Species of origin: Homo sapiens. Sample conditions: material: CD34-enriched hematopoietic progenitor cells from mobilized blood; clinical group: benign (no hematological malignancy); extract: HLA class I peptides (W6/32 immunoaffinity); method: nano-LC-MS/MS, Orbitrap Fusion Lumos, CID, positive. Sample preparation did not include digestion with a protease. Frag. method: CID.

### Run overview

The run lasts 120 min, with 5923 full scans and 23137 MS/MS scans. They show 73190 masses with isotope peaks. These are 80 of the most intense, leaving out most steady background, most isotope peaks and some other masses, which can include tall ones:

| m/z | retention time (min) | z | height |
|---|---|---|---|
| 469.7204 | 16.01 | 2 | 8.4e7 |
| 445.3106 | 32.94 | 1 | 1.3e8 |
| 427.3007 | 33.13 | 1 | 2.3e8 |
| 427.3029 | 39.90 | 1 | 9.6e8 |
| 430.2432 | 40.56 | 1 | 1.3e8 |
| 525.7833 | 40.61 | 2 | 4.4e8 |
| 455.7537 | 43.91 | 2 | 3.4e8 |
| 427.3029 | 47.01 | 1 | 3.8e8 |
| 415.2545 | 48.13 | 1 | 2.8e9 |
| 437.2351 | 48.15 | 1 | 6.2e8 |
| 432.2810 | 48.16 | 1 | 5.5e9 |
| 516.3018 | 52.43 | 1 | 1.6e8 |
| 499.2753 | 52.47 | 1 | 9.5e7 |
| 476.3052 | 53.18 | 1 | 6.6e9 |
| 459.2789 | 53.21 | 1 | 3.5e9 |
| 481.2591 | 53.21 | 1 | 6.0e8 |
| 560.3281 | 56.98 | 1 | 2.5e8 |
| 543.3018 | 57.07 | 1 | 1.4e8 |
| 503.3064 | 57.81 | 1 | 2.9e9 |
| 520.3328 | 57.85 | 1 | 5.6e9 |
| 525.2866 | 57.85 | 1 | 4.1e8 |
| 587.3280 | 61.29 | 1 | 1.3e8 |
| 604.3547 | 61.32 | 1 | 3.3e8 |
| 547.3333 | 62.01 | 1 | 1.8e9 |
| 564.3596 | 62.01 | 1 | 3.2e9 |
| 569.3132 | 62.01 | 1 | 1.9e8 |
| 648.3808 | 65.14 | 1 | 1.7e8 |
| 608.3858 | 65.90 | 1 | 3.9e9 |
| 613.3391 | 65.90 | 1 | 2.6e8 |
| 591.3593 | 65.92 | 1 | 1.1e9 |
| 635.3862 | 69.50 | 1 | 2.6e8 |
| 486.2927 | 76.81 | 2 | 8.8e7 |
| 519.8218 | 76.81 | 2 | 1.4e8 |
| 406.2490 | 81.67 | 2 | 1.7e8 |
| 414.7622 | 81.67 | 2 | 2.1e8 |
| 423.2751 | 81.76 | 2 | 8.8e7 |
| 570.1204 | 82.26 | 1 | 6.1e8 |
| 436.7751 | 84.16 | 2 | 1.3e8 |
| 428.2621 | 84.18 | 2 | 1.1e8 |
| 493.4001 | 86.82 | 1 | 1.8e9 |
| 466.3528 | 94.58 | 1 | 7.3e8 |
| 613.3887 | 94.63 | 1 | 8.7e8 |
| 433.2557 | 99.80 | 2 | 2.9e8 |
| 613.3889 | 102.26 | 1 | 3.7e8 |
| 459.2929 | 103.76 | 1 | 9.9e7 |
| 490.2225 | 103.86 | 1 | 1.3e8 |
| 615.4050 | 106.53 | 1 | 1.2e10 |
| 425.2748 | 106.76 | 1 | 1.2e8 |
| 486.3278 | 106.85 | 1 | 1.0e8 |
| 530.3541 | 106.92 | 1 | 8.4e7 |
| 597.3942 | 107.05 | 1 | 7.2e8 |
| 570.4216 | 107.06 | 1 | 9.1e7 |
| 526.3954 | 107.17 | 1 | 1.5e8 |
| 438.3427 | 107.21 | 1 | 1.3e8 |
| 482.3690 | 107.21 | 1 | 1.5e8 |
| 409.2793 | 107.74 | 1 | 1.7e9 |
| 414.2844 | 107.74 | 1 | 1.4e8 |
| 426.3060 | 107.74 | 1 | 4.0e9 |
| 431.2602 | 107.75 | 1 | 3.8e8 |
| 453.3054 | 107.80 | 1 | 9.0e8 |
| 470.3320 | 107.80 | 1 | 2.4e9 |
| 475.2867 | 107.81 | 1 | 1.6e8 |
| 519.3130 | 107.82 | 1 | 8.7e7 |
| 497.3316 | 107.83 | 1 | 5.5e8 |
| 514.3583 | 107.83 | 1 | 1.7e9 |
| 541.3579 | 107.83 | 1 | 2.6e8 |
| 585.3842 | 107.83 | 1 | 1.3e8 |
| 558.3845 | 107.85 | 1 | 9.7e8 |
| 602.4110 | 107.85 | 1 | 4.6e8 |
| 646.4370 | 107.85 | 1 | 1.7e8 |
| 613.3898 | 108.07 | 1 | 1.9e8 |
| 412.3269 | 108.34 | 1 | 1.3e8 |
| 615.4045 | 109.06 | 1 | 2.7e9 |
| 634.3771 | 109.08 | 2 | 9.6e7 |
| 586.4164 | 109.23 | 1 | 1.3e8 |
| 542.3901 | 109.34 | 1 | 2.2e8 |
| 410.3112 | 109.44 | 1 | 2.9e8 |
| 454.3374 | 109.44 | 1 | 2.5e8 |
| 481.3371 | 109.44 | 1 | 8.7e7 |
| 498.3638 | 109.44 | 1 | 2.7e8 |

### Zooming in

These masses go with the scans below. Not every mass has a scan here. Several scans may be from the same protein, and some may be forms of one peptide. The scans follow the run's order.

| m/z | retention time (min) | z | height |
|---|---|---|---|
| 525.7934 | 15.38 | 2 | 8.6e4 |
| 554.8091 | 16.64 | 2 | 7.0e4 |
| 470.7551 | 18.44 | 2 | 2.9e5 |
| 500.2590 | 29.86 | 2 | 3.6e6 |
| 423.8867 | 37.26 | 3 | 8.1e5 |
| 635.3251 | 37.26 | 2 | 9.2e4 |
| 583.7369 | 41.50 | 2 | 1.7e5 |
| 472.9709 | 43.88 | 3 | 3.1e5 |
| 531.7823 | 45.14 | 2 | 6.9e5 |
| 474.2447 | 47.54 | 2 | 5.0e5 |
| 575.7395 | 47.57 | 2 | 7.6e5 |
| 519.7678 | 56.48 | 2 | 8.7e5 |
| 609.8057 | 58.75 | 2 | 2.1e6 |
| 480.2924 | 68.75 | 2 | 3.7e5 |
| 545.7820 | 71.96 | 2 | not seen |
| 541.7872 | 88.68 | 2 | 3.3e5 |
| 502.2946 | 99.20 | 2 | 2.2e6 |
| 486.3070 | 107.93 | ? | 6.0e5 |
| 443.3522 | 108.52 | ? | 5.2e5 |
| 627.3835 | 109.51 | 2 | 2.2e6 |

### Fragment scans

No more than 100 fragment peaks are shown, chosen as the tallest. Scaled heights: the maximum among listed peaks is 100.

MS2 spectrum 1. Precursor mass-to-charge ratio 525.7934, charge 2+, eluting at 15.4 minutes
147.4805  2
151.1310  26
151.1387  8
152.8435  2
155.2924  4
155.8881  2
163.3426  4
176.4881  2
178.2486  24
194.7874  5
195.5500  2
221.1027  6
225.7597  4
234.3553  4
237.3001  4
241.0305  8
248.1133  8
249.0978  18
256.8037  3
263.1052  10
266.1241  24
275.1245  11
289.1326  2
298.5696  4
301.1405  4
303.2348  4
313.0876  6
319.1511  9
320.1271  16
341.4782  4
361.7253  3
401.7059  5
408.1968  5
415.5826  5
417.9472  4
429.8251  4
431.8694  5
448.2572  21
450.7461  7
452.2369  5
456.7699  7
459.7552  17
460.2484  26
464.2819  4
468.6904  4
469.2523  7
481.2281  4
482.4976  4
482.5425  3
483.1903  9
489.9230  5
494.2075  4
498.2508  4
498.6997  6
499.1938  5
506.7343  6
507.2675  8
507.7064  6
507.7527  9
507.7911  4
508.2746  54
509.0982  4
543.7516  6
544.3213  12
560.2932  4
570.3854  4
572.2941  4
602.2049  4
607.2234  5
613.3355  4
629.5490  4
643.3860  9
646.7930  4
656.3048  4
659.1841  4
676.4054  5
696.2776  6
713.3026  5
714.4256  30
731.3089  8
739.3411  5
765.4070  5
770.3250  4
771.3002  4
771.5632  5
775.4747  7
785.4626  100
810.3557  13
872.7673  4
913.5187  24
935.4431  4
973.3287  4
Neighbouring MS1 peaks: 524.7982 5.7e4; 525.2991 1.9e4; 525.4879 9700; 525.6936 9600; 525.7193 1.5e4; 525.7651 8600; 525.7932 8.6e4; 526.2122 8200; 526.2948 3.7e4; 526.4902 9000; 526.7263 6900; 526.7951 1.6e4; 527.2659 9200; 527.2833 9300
Rank 1: HQAAVRQQL (prob. 0.99)
Source protein: Zinc finger protein 574 (ZNF574, Q6ZN55)
Identified fragments:
* 544.3213 = y(4)
* 643.3860 = y(5) +V
* 714.4256 = y(6) +A
* 785.4626 = y(7) +A
* 913.5187 = y(8) +Q
* 266.1241 = b(2) +HQ
* 408.1968 = b(4) +AA
* 507.2675 = b(5) +V
* 460.2484 = b(8)^2+ +RQQ
* 248.1133 = b(2)-18
* 249.0978 = b(2)-17
* 319.1511 = b(3)-18

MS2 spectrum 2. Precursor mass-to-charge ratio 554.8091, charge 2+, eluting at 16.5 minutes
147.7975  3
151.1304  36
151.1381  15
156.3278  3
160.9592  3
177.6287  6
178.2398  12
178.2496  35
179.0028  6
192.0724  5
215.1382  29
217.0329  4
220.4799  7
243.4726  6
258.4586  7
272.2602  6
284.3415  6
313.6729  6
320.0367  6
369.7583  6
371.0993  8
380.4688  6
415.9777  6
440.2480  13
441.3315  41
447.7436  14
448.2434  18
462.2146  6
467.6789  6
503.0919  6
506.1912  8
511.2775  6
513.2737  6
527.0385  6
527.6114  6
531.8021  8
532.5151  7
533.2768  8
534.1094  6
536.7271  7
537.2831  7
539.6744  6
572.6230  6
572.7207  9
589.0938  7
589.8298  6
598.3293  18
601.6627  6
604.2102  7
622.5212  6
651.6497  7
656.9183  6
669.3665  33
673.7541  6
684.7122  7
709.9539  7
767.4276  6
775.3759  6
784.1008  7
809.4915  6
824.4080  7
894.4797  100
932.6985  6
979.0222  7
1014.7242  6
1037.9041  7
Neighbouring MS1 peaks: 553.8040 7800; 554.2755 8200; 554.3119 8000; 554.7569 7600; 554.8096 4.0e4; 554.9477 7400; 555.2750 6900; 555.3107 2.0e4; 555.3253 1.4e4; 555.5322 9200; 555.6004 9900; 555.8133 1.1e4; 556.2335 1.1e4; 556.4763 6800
Rank 1: KRSPEAPQPV (prob. 0.90)
Source protein: Hematopoietic lineage cell-specific protein (HCLS1, P14317)
Identified fragments:
* 215.1382 = y(2) +PV
* 440.2480 = y(4) +PQ
* 511.2775 = y(5) +A
* 824.4080 = y(8) +SPE
* 598.3293 = b(5)
* 669.3665 = b(6) +A
* 894.4797 = b(8) +PQ
* 447.7436 = b(8)^2+

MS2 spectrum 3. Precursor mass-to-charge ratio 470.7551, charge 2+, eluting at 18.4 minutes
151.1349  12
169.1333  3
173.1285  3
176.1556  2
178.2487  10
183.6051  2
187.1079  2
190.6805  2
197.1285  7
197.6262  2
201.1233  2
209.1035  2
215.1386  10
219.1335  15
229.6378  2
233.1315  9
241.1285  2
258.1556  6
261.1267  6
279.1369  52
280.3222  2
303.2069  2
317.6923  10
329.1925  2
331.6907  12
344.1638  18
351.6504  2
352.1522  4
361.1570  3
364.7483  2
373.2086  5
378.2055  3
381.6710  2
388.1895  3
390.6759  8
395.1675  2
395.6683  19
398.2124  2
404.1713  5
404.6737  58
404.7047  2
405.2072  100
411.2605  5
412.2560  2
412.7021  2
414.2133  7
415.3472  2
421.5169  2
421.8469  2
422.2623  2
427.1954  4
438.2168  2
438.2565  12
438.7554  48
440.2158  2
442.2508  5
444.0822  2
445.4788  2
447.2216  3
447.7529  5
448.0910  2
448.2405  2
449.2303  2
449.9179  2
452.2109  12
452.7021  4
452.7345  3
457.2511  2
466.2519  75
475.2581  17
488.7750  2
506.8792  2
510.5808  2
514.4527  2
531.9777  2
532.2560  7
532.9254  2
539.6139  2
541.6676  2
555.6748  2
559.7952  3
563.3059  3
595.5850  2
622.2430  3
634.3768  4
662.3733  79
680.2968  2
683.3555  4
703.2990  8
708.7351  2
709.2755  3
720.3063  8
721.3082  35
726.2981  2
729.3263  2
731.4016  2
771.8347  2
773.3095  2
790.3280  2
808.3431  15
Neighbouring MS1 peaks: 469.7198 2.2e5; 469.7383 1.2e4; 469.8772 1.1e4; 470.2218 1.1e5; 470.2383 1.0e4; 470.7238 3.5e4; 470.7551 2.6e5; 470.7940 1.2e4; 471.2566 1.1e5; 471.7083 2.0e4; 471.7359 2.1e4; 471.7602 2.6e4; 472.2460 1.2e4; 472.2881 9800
Rank 1: TRAHPVM(+15.99)L (prob. 0.99)
Source protein: General transcription factor IIH subunit 4 (GTF2H4, Q92759)
Identified fragments:
* 279.1369 = y(2) +M(+15.99)L
* 378.2055 = y(3) +V
* 475.2581 = y(4) +P
* 683.3555 = y(6) +AH
* 258.1556 = b(2) +TR
* 329.1925 = b(3) +A
* 466.2519 = b(4) +H
* 563.3059 = b(5) +P
* 662.3733 = b(6) +V
* 331.6907 = b(6)^2+
* 405.2072 = b(7)^2+ +M(+15.99)
* 215.1386 = y(2)-64
* 261.1267 = y(2)-18
* 411.2605 = y(4)-64
* 457.2511 = y(4)-18
* 241.1285 = b(2)-17
* 448.2405 = b(4)-18
* 449.2303 = b(4)-17
* 438.2565 = a(4)
* 634.3768 = a(6)
* 438.7554 = prec-64^2+
* 169.1333 = internal PV-28
* 197.1285 = internal PV
* 209.1035 = internal AH
* 344.1638 = internal PVM(+15.99)

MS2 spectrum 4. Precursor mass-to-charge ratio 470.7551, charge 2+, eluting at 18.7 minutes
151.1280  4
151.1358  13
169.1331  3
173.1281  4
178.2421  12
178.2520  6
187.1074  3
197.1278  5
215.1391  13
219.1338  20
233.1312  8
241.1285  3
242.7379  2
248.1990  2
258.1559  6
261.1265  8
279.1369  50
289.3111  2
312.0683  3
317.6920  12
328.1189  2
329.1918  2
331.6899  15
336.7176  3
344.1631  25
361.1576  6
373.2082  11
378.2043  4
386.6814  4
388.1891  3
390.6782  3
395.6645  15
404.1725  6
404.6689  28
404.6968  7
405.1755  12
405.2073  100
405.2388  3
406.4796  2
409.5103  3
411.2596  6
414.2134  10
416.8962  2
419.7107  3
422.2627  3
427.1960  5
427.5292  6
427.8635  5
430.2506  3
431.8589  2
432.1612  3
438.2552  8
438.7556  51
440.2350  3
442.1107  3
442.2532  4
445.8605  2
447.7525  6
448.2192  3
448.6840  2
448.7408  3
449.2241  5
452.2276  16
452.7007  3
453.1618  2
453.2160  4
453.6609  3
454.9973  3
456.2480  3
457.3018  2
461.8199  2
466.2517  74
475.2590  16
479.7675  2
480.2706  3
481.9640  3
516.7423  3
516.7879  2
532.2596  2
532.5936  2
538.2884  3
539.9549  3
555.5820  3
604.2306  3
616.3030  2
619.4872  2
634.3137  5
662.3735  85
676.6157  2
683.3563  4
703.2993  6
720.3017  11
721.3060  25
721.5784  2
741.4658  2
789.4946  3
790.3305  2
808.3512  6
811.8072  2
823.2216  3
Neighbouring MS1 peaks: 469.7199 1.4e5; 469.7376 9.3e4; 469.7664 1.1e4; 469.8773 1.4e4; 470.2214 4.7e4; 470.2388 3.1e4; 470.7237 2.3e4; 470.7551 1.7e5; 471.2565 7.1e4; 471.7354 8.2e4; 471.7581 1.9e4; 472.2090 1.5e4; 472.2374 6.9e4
Same precursor as scan 3 and at about the same time. Recurring here: scan 3's b(4), b(6), b(6)^2+, b(7)^2+, y(2), y(3), y(4) and y(6).
Rank 1: TRAHPVM(+15.99)L (prob. 0.99)
Source protein: General transcription factor IIH subunit 4 (GTF2H4, Q92759)
Identified fragments:
* 279.1369 = y(2) +M(+15.99)L
* 378.2043 = y(3) +V
* 475.2590 = y(4) +P
* 683.3563 = y(6) +AH
* 258.1559 = b(2) +TR
* 329.1918 = b(3) +A
* 466.2517 = b(4) +H
* 662.3735 = b(6) +PV
* 331.6899 = b(6)^2+
* 405.2073 = b(7)^2+ +M(+15.99)
* 215.1391 = y(2)-64
* 261.1265 = y(2)-18
* 411.2596 = y(4)-64
* 241.1285 = b(2)-17
* 449.2241 = b(4)-17
* 438.2552 = a(4)
* 438.7556 = prec-64^2+
* 169.1331 = internal PV-28
* 197.1278 = internal PV
* 344.1631 = internal PVM(+15.99)

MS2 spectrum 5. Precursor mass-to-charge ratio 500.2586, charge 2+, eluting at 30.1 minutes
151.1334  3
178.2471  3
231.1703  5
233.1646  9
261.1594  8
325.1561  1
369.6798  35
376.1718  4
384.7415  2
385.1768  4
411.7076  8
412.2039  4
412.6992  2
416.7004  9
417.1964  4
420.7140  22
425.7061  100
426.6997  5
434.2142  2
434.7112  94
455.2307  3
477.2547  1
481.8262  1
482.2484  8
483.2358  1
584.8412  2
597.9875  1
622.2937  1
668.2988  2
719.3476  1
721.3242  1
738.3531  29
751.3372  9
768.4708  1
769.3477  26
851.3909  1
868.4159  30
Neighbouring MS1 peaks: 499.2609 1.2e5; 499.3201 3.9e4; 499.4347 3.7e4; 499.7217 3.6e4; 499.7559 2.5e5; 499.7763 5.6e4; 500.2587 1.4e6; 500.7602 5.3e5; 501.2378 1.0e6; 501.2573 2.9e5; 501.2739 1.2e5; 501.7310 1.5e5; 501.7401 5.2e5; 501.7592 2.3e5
Rank 1: IHTDSNTVL (prob. 0.90)
Source protein: BTB/POZ domain-containing protein 2 (BTBD2, Q9BX70)
Identified fragments:
* 231.1703 = y(2) +VL
* 668.2988 = b(6)
* 769.3477 = b(7) +T
* 385.1768 = b(7)^2+
* 868.4159 = b(8) +V
* 434.7112 = b(8)^2+
* 751.3372 = b(7)-18
* 376.1718 = b(7)-18^2+
* 851.3909 = b(8)-17
* 425.7061 = b(8)-18^2+

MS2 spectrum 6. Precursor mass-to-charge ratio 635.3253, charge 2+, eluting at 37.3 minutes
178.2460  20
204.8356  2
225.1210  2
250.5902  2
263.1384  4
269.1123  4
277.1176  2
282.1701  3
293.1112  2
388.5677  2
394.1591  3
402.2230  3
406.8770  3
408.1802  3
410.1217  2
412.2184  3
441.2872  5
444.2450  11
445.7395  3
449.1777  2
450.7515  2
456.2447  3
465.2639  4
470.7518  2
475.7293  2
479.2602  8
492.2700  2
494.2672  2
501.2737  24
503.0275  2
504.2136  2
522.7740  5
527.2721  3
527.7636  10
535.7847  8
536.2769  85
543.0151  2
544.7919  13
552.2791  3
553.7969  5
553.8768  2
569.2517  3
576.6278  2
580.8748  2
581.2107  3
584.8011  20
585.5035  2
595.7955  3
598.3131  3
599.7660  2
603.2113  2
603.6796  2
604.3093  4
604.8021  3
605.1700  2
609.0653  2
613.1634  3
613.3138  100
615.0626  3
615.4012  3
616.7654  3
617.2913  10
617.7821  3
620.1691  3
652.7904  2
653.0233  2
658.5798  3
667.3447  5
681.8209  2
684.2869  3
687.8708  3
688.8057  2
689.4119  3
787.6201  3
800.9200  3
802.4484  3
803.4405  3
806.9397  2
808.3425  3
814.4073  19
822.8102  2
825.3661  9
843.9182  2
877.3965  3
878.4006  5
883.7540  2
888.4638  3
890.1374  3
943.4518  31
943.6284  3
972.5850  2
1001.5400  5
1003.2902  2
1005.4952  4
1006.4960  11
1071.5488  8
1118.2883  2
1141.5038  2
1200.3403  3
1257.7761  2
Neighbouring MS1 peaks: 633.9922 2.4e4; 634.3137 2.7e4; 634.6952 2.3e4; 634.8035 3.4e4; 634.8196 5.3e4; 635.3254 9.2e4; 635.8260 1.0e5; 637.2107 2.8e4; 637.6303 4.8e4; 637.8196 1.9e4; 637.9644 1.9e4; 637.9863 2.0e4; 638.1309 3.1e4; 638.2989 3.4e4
Rank 1: TPKEFREISY (prob. 0.99)
Source protein: Poly [ADP-ribose] polymerase 1 (PARP1, P09874)
Identified fragments:
* 269.1123 = y(2) +SY
* 667.3447 = y(5) +REI
* 814.4073 = y(6) +F
* 943.4518 = y(7) +E
* 1071.5488 = y(8) +K
* 536.2769 = y(8)^2+
* 584.8011 = y(9)^2+ +P
* 456.2447 = b(4)
* 888.4638 = b(7) +FRE
* 1001.5400 = b(8) +I
* 501.2737 = b(8)^2+
* 544.7919 = b(9)^2+ +S
* 527.2721 = y(8)-18^2+
* 527.7636 = y(8)-17^2+
* 492.2700 = b(8)-18^2+
* 535.7847 = b(9)-18^2+

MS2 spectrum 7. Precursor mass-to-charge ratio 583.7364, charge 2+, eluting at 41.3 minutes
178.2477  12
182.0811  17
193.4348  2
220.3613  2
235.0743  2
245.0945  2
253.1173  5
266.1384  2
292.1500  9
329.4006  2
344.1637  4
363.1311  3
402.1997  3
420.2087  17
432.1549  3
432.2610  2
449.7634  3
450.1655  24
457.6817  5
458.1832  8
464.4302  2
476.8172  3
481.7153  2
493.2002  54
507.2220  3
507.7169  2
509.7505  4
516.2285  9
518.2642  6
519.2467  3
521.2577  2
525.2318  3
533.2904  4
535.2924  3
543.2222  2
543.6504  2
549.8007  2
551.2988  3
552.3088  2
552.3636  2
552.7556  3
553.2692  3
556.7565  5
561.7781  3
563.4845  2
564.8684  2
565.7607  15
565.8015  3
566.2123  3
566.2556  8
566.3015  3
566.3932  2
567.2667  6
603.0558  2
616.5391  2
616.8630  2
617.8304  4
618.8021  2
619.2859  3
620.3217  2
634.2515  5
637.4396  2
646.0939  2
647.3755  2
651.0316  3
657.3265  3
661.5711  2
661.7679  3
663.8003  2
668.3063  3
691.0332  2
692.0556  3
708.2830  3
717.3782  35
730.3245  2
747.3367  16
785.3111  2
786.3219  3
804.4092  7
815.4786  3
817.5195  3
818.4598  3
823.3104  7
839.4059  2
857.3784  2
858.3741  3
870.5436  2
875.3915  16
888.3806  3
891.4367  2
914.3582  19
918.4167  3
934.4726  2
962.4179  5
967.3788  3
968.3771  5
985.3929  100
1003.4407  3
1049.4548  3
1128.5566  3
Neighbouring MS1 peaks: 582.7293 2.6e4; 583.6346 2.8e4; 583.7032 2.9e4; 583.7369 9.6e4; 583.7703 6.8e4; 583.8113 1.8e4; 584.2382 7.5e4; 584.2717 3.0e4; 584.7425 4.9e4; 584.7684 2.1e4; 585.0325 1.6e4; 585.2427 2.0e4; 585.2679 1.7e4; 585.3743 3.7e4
Rank 1: M(+15.99)PVDPDNEAY (prob. 0.99)
Source protein: Alpha-synuclein (SNCA, P37840)
Identified fragments:
* 182.0811 = y(1) +Y
* 253.1173 = y(2) +A
* 708.2830 = y(6)
* 823.3104 = y(7) +D
* 245.0945 = b(2) +M(+15.99)P
* 344.1637 = b(3) +V
* 785.3111 = b(7)
* 914.3582 = b(8) +E
* 985.3929 = b(9) +A
* 967.3788 = b(9)-18
Likely interfering peptide: SM(+15.99)QSPSLQSSV, charge 2, m/z 583.77; its peaks: b(2) 235.0743, y(3) 292.1500, b(3) 363.1311, y(4) 420.2087, b(4) 450.1655, y(5) 533.2904, y(6) 620.3217, b(6) 634.2515, y(7) 717.3782, b(7) 747.3367, y(8) 804.4092, b(8) 875.3915, b(9) 962.4179, b(10) 1049.4548

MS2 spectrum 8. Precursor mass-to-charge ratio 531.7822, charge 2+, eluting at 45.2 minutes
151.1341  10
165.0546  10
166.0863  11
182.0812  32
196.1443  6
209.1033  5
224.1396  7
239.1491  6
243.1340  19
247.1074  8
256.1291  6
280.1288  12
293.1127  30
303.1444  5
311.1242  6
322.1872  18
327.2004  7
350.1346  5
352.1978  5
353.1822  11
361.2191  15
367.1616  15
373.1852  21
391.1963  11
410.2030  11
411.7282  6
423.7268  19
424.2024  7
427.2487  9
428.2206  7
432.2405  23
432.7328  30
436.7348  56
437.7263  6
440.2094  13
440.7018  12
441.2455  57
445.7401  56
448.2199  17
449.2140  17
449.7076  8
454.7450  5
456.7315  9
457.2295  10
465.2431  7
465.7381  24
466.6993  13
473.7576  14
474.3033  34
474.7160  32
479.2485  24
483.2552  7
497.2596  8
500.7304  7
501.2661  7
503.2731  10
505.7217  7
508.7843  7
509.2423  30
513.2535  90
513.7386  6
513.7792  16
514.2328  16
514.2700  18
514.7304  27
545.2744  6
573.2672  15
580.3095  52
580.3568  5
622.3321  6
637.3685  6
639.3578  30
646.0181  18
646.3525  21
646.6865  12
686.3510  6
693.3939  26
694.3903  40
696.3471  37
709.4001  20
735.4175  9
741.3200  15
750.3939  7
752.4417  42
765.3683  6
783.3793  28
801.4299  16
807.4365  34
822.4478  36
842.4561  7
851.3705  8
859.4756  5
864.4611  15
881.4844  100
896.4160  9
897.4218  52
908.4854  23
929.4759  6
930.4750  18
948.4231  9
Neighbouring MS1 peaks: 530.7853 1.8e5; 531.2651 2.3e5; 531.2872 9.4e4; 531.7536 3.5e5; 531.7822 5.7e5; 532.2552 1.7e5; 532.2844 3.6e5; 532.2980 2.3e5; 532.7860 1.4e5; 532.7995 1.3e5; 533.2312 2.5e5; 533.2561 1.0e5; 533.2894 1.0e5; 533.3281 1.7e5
Rank 1: GPTNLRIEY (prob. 0.99)
Source protein: Suppressor of cytokine signaling 2 (SOCS2, O14508)
Identified fragments:
* 182.0812 = y(1) +Y
* 311.1242 = y(2) +E
* 580.3095 = y(4) +RI
* 693.3939 = y(5) +L
* 807.4365 = y(6) +N
* 908.4854 = y(7) +T
* 454.7450 = y(7)^2+
* 503.2731 = y(8)^2+ +P
* 256.1291 = b(3) +GPT
* 483.2552 = b(5) +NL
* 639.3578 = b(6) +R
* 752.4417 = b(7) +I
* 881.4844 = b(8) +E
* 441.2455 = b(8)^2+
* 293.1127 = y(2)-18
* 445.7401 = y(7)-18^2+
* 465.2431 = b(5)-18
* 622.3321 = b(6)-17
* 735.4175 = b(7)-17
* 864.4611 = b(8)-17
* 432.2405 = b(8)-18^2+
* 432.7328 = b(8)-17^2+
Likely interfering peptide: AHIPNYSNF, charge 2, m/z 531.75; its peaks: y(1) 166.0863, b(2) 209.1033, y(2) 280.1288, b(3) 322.1872, y(3) 367.1616, b(6) 696.3471, y(6) 741.3200, b(7) 783.3793, b(8) 897.4218

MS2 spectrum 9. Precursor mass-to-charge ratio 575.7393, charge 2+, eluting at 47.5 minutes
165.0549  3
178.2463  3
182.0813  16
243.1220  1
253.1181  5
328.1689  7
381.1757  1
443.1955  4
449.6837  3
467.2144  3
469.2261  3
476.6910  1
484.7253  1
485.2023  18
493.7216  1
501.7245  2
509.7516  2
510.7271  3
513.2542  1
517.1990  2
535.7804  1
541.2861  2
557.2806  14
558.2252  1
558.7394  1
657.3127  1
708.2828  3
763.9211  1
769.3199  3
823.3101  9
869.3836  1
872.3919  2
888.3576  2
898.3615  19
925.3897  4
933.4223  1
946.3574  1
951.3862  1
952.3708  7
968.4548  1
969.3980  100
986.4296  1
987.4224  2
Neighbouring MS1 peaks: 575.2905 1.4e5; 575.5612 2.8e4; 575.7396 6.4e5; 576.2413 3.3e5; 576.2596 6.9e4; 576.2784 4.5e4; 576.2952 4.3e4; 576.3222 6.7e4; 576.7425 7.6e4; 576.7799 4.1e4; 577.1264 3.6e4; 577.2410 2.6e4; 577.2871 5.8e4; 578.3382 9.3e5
Compared with scan 7, this peptide measures about 15.99 Da lighter. Shared peaks include scan 7's y(1), y(2), y(6) and y(7). Moved by the same mass: scan 7's b(3) to 328.1689, b(7) to 769.3199, b(8) to 898.3615, b(9) to 969.3980.
Rank 1: MPVDPDNEAY (prob. 0.98)
Source protein: Alpha-synuclein (SNCA, P37840)
Identified fragments:
* 182.0813 = y(1) +Y
* 253.1181 = y(2) +A
* 708.2828 = y(6)
* 823.3101 = y(7) +D
* 328.1689 = b(3) +MPV
* 443.1955 = b(4) +D
* 769.3199 = b(7) +PDN
* 898.3615 = b(8) +E
* 969.3980 = b(9) +A
* 951.3862 = b(9)-18
* 952.3708 = b(9)-17

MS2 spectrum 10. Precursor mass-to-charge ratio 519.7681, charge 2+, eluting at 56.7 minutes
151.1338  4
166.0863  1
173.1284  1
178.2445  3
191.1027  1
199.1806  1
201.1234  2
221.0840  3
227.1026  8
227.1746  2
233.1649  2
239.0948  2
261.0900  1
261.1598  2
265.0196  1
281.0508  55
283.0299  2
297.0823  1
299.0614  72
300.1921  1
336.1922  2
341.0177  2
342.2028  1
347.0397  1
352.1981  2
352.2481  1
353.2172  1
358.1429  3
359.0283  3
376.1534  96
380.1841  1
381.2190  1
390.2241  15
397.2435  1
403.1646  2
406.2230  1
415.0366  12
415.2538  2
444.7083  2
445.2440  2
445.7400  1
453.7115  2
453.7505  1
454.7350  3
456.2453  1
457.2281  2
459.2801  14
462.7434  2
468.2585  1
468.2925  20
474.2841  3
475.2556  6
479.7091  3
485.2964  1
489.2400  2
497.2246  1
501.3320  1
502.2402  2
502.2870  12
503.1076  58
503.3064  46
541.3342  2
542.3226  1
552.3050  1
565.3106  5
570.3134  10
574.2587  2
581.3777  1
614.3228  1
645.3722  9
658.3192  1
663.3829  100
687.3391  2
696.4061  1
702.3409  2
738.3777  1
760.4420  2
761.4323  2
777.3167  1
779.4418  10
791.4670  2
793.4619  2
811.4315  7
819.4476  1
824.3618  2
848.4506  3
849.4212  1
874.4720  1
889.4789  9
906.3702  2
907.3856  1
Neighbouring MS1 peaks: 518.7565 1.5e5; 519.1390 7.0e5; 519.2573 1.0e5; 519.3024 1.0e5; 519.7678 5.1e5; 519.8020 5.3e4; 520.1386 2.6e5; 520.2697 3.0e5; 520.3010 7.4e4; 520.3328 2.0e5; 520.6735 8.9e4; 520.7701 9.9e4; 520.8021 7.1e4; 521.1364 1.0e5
Rank 1: THLPTIPEM (prob. 0.99)
Source protein: Cyclin-G1 (CCNG1, P51959)
Identified fragments:
* 376.1534 = y(3) +PEM
* 489.2400 = y(4) +I
* 687.3391 = y(6) +PT
* 352.1981 = b(3) +THL
* 663.3829 = b(6) +PTI
* 760.4420 = b(7) +P
* 889.4789 = b(8) +E
* 445.2440 = b(8)^2+
* 261.0900 = y(2)-18
* 358.1429 = y(3)-18
* 645.3722 = b(6)-18

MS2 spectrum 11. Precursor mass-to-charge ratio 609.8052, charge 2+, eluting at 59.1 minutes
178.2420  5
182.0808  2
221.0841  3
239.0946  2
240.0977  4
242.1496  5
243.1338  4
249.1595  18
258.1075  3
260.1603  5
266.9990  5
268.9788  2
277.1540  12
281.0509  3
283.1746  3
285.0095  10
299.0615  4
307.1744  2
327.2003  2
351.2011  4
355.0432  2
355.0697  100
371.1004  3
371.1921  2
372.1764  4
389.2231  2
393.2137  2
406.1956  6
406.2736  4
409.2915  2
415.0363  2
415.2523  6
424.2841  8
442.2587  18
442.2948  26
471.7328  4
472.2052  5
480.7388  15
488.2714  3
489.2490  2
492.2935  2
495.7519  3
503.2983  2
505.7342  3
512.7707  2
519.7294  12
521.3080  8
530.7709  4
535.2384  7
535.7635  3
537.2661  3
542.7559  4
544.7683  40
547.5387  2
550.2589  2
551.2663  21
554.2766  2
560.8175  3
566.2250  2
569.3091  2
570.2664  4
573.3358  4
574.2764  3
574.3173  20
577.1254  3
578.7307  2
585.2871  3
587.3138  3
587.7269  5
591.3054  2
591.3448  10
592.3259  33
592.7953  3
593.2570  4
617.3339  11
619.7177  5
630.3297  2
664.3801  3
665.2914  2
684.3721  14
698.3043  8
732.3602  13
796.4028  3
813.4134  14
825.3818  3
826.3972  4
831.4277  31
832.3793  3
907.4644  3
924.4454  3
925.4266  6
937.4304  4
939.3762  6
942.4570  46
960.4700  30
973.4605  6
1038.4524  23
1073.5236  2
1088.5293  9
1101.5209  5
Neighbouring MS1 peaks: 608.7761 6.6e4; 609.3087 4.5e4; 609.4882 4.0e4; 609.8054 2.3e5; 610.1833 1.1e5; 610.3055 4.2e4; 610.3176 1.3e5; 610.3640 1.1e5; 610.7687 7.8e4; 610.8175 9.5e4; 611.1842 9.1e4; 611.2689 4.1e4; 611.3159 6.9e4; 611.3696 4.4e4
Rank 1: YLEEYKFQV (prob. 0.99)
Source protein: Suppressor of cytokine signaling 2 (SOCS2, O14508)
Identified fragments:
* 393.2137 = y(3) +FQV
* 521.3080 = y(4) +K
* 684.3721 = y(5) +Y
* 813.4134 = y(6) +E
* 942.4570 = y(7) +E
* 471.7328 = y(7)^2+
* 277.1540 = b(2) +YL
* 406.1956 = b(3) +E
* 535.2384 = b(4) +E
* 698.3043 = b(5) +Y
* 826.3972 = b(6) +K
* 973.4605 = b(7) +F
* 1101.5209 = b(8) +Q
* 551.2663 = b(8)^2+
* 503.2983 = y(4)-18
* 924.4454 = y(7)-18
* 925.4266 = y(7)-17
* 542.7559 = b(8)-17^2+
* 249.1595 = a(2)
* 1073.5236 = a(8)
* 372.1764 = internal LEE
Likely interfering peptide: KLM(+15.99)DLDVEQL, charge 2, m/z 610.32; its peaks: y(2) 260.1603, b(3) 389.2231, y(4) 488.2714, b(5) 617.3339, b(6) 732.3602, b(7) 831.4277, b(8) 960.4700, b(9) 1088.5293

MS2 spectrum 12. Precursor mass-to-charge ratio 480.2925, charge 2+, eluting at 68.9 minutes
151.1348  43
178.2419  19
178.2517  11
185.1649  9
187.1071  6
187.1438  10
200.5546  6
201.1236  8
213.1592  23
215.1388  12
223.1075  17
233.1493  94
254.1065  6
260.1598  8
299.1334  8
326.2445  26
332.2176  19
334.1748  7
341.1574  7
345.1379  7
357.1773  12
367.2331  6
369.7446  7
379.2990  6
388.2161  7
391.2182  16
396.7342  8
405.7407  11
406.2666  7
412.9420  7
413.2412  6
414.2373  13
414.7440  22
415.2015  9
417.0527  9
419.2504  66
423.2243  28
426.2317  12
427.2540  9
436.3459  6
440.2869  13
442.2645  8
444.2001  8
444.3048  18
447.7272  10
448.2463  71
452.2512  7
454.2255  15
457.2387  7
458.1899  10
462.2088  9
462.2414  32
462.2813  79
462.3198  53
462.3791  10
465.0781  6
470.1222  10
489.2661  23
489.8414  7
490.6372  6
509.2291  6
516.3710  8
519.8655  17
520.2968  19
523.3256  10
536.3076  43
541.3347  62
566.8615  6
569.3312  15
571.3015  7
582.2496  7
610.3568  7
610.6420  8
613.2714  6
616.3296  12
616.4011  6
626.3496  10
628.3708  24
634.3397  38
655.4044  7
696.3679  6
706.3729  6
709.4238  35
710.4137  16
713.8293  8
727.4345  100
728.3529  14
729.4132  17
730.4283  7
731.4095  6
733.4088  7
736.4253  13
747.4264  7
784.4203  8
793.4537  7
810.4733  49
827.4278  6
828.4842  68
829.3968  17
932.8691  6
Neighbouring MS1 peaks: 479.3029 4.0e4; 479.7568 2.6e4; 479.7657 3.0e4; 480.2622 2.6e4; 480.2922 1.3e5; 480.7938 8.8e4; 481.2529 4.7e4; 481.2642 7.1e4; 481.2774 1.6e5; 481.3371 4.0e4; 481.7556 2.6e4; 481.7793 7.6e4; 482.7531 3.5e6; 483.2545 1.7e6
Rank 1: VLINTSVTL (prob. 0.99)
Source protein: Zinc finger protein 292 (ZNF292, O60281)
Identified fragments:
* 233.1493 = y(2) +TL
* 332.2176 = y(3) +V
* 419.2504 = y(4) +S
* 520.2968 = y(5) +T
* 634.3397 = y(6) +N
* 747.4264 = y(7) +I
* 213.1592 = b(2) +VL
* 326.2445 = b(3) +I
* 440.2869 = b(4) +N
* 541.3347 = b(5) +T
* 628.3708 = b(6) +S
* 727.4345 = b(7) +V
* 828.4842 = b(8) +T
* 215.1388 = y(2)-18
* 616.3296 = y(6)-18
* 729.4132 = y(7)-18
* 523.3256 = b(5)-18
* 610.3568 = b(6)-18
* 709.4238 = b(7)-18
* 710.4137 = b(7)-17
* 810.4733 = b(8)-18
* 185.1649 = a(2)
* 187.1071 = internal SV
* 201.1236 = internal VT
* 442.2645 = internal LINT

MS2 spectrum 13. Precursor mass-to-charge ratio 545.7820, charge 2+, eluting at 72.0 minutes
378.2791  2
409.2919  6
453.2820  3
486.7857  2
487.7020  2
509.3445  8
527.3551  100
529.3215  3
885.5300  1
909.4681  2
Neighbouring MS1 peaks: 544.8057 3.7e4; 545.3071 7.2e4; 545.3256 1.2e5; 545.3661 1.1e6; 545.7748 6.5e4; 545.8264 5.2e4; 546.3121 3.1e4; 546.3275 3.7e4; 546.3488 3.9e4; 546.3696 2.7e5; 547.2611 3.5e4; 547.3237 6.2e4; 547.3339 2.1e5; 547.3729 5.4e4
Rank 1: VQRDAPLEY (prob. 0.60)
Source protein: Angiopoietin-2 (ANGPT2, O15123), if the peptide is right
Identified fragments:
* 909.4681 = b(8)

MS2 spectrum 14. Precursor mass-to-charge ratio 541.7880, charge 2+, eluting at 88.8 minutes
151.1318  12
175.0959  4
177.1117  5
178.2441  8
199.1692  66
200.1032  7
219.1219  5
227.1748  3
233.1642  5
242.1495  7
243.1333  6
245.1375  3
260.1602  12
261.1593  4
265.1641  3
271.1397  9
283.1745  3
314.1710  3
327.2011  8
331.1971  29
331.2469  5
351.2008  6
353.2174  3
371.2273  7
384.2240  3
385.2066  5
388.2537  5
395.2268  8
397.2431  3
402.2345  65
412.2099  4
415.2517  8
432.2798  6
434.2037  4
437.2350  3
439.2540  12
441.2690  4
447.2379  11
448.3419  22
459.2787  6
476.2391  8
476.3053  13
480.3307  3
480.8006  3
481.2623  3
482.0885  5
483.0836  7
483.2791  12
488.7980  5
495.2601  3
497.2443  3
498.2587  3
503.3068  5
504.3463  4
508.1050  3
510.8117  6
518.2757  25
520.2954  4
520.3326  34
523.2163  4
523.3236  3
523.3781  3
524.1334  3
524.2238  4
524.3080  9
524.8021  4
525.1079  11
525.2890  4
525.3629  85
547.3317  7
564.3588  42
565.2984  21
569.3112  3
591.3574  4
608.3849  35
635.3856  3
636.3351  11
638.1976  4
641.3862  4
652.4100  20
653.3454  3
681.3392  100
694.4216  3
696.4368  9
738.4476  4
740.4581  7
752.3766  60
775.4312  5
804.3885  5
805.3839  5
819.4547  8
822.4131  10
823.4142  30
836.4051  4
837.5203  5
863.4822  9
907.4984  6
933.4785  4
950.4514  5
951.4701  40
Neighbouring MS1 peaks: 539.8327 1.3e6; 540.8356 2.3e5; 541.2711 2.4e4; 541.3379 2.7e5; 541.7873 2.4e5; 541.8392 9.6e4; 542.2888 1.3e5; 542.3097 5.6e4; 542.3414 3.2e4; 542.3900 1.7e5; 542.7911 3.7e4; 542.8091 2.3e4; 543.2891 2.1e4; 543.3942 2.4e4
Rank 1: FLWAYAAQL (prob. 0.99)
Source protein: Putative E3 ubiquitin-protein ligase UBR7 (UBR7, Q8N806)
Identified fragments:
* 260.1602 = y(2) +QL
* 331.1971 = y(3) +A
* 402.2345 = y(4) +A
* 565.2984 = y(5) +Y
* 636.3351 = y(6) +A
* 822.4131 = y(7) +W
* 261.1593 = b(2) +FL
* 447.2379 = b(3) +W
* 518.2757 = b(4) +A
* 681.3392 = b(5) +Y
* 752.3766 = b(6) +A
* 823.4142 = b(7) +A
* 951.4701 = b(8) +Q
* 242.1495 = y(2)-18
* 243.1333 = y(2)-17
* 314.1710 = y(3)-17
* 384.2240 = y(4)-18
* 385.2066 = y(4)-17
* 805.3839 = y(7)-17
* 233.1642 = a(2)
* 653.3454 = a(5)
* 271.1397 = internal AAQ
* 434.2037 = internal YAAQ

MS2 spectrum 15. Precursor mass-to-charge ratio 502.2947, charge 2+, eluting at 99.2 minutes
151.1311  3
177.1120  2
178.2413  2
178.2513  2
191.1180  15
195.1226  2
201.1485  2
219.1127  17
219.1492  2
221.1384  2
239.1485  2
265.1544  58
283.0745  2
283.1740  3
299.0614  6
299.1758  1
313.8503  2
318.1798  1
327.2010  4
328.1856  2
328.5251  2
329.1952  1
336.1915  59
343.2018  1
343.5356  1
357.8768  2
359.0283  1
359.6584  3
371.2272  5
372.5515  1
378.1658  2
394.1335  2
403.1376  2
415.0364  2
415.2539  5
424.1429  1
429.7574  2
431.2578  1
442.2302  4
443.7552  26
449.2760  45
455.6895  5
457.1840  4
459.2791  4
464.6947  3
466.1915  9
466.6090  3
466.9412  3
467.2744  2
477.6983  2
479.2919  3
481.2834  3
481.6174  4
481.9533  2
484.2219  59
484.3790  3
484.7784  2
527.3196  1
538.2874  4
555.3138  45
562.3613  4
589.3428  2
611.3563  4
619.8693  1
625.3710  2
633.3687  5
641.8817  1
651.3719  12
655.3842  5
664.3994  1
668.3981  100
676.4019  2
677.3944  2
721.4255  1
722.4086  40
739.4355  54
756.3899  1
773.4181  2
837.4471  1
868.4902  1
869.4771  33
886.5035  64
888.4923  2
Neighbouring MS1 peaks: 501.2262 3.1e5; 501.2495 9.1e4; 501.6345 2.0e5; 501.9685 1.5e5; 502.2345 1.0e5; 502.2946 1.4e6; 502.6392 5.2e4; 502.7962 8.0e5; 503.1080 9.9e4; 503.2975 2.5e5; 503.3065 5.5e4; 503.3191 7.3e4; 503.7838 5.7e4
Rank 1: VLDNLLAFV (prob. 0.99)
Source protein: V-type proton ATPase subunit G 1 (ATP6V1G1, O75348)
Identified fragments:
* 265.1544 = y(2) +FV
* 336.1915 = y(3) +A
* 449.2760 = y(4) +L
* 562.3613 = y(5) +L
* 676.4019 = y(6) +N
* 328.1856 = b(3) +VLD
* 442.2302 = b(4) +N
* 555.3138 = b(5) +L
* 668.3981 = b(6) +L
* 739.4355 = b(7) +A
* 886.5035 = b(8) +F
* 318.1798 = y(3)-18
* 773.4181 = y(7)-18
* 538.2874 = b(5)-17
* 651.3719 = b(6)-17
* 721.4255 = b(7)-18
* 722.4086 = b(7)-17
* 868.4902 = b(8)-18
* 869.4771 = b(8)-17
* 527.3196 = a(5)
* 191.1180 = internal AF-28
* 219.1127 = internal AF

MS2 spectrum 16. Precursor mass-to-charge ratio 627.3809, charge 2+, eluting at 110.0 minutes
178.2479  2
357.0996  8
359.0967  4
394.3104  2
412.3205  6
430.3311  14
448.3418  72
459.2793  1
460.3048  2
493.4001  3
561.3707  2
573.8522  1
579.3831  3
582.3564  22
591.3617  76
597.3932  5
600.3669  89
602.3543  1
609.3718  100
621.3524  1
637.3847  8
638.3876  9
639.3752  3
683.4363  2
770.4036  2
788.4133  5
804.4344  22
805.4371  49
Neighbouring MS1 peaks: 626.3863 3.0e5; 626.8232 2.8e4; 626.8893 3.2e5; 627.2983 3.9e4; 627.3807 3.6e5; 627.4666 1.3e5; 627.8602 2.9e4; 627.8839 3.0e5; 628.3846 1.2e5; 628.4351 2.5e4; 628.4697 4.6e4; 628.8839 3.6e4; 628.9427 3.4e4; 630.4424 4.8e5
Rank 1: not identified

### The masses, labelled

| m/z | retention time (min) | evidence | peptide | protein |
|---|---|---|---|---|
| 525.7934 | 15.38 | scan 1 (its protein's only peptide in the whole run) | HQAAVRQQL | ZNF574 (rests on one peptide) |
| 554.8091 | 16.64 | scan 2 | KRSPEAPQPV | HCLS1 |
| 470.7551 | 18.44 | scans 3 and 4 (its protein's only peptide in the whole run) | TRAHPVM(+15.99)L | GTF2H4 (rests on one peptide) |
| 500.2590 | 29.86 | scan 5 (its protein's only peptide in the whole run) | IHTDSNTVL | BTBD2 (rests on one peptide) |
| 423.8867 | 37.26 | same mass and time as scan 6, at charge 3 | TPKEFREISY | PARP1 |
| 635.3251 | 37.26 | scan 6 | TPKEFREISY | PARP1 |
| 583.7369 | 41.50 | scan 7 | M(+15.99)PVDPDNEAY | SNCA |
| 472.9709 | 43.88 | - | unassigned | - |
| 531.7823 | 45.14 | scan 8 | GPTNLRIEY | SOCS2 |
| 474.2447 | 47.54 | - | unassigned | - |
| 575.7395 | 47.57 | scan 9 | MPVDPDNEAY | SNCA |
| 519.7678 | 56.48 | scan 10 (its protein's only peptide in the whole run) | THLPTIPEM | CCNG1 (rests on one peptide) |
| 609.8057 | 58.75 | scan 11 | YLEEYKFQV | SOCS2 |
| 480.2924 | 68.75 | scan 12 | VLINTSVTL | ZNF292 |
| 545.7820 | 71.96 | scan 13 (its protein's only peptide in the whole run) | VQRDAPLEY (uncertain) | ANGPT2, if the peptide is right (rests on one peptide) |
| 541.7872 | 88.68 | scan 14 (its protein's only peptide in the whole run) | FLWAYAAQL | UBR7 (rests on one peptide) |
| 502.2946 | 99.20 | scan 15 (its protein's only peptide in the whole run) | VLDNLLAFV | ATP6V1G1 (rests on one peptide) |
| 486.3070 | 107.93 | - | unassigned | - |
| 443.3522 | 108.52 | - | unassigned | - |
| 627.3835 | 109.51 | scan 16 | unassigned | - |

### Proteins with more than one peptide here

- Scans 8 and 11: 2 peptides of Suppressor of cytokine signaling 2 (SOCS2, O14508). These scans cover residues 91-99 and 190-198 of its 198 residues.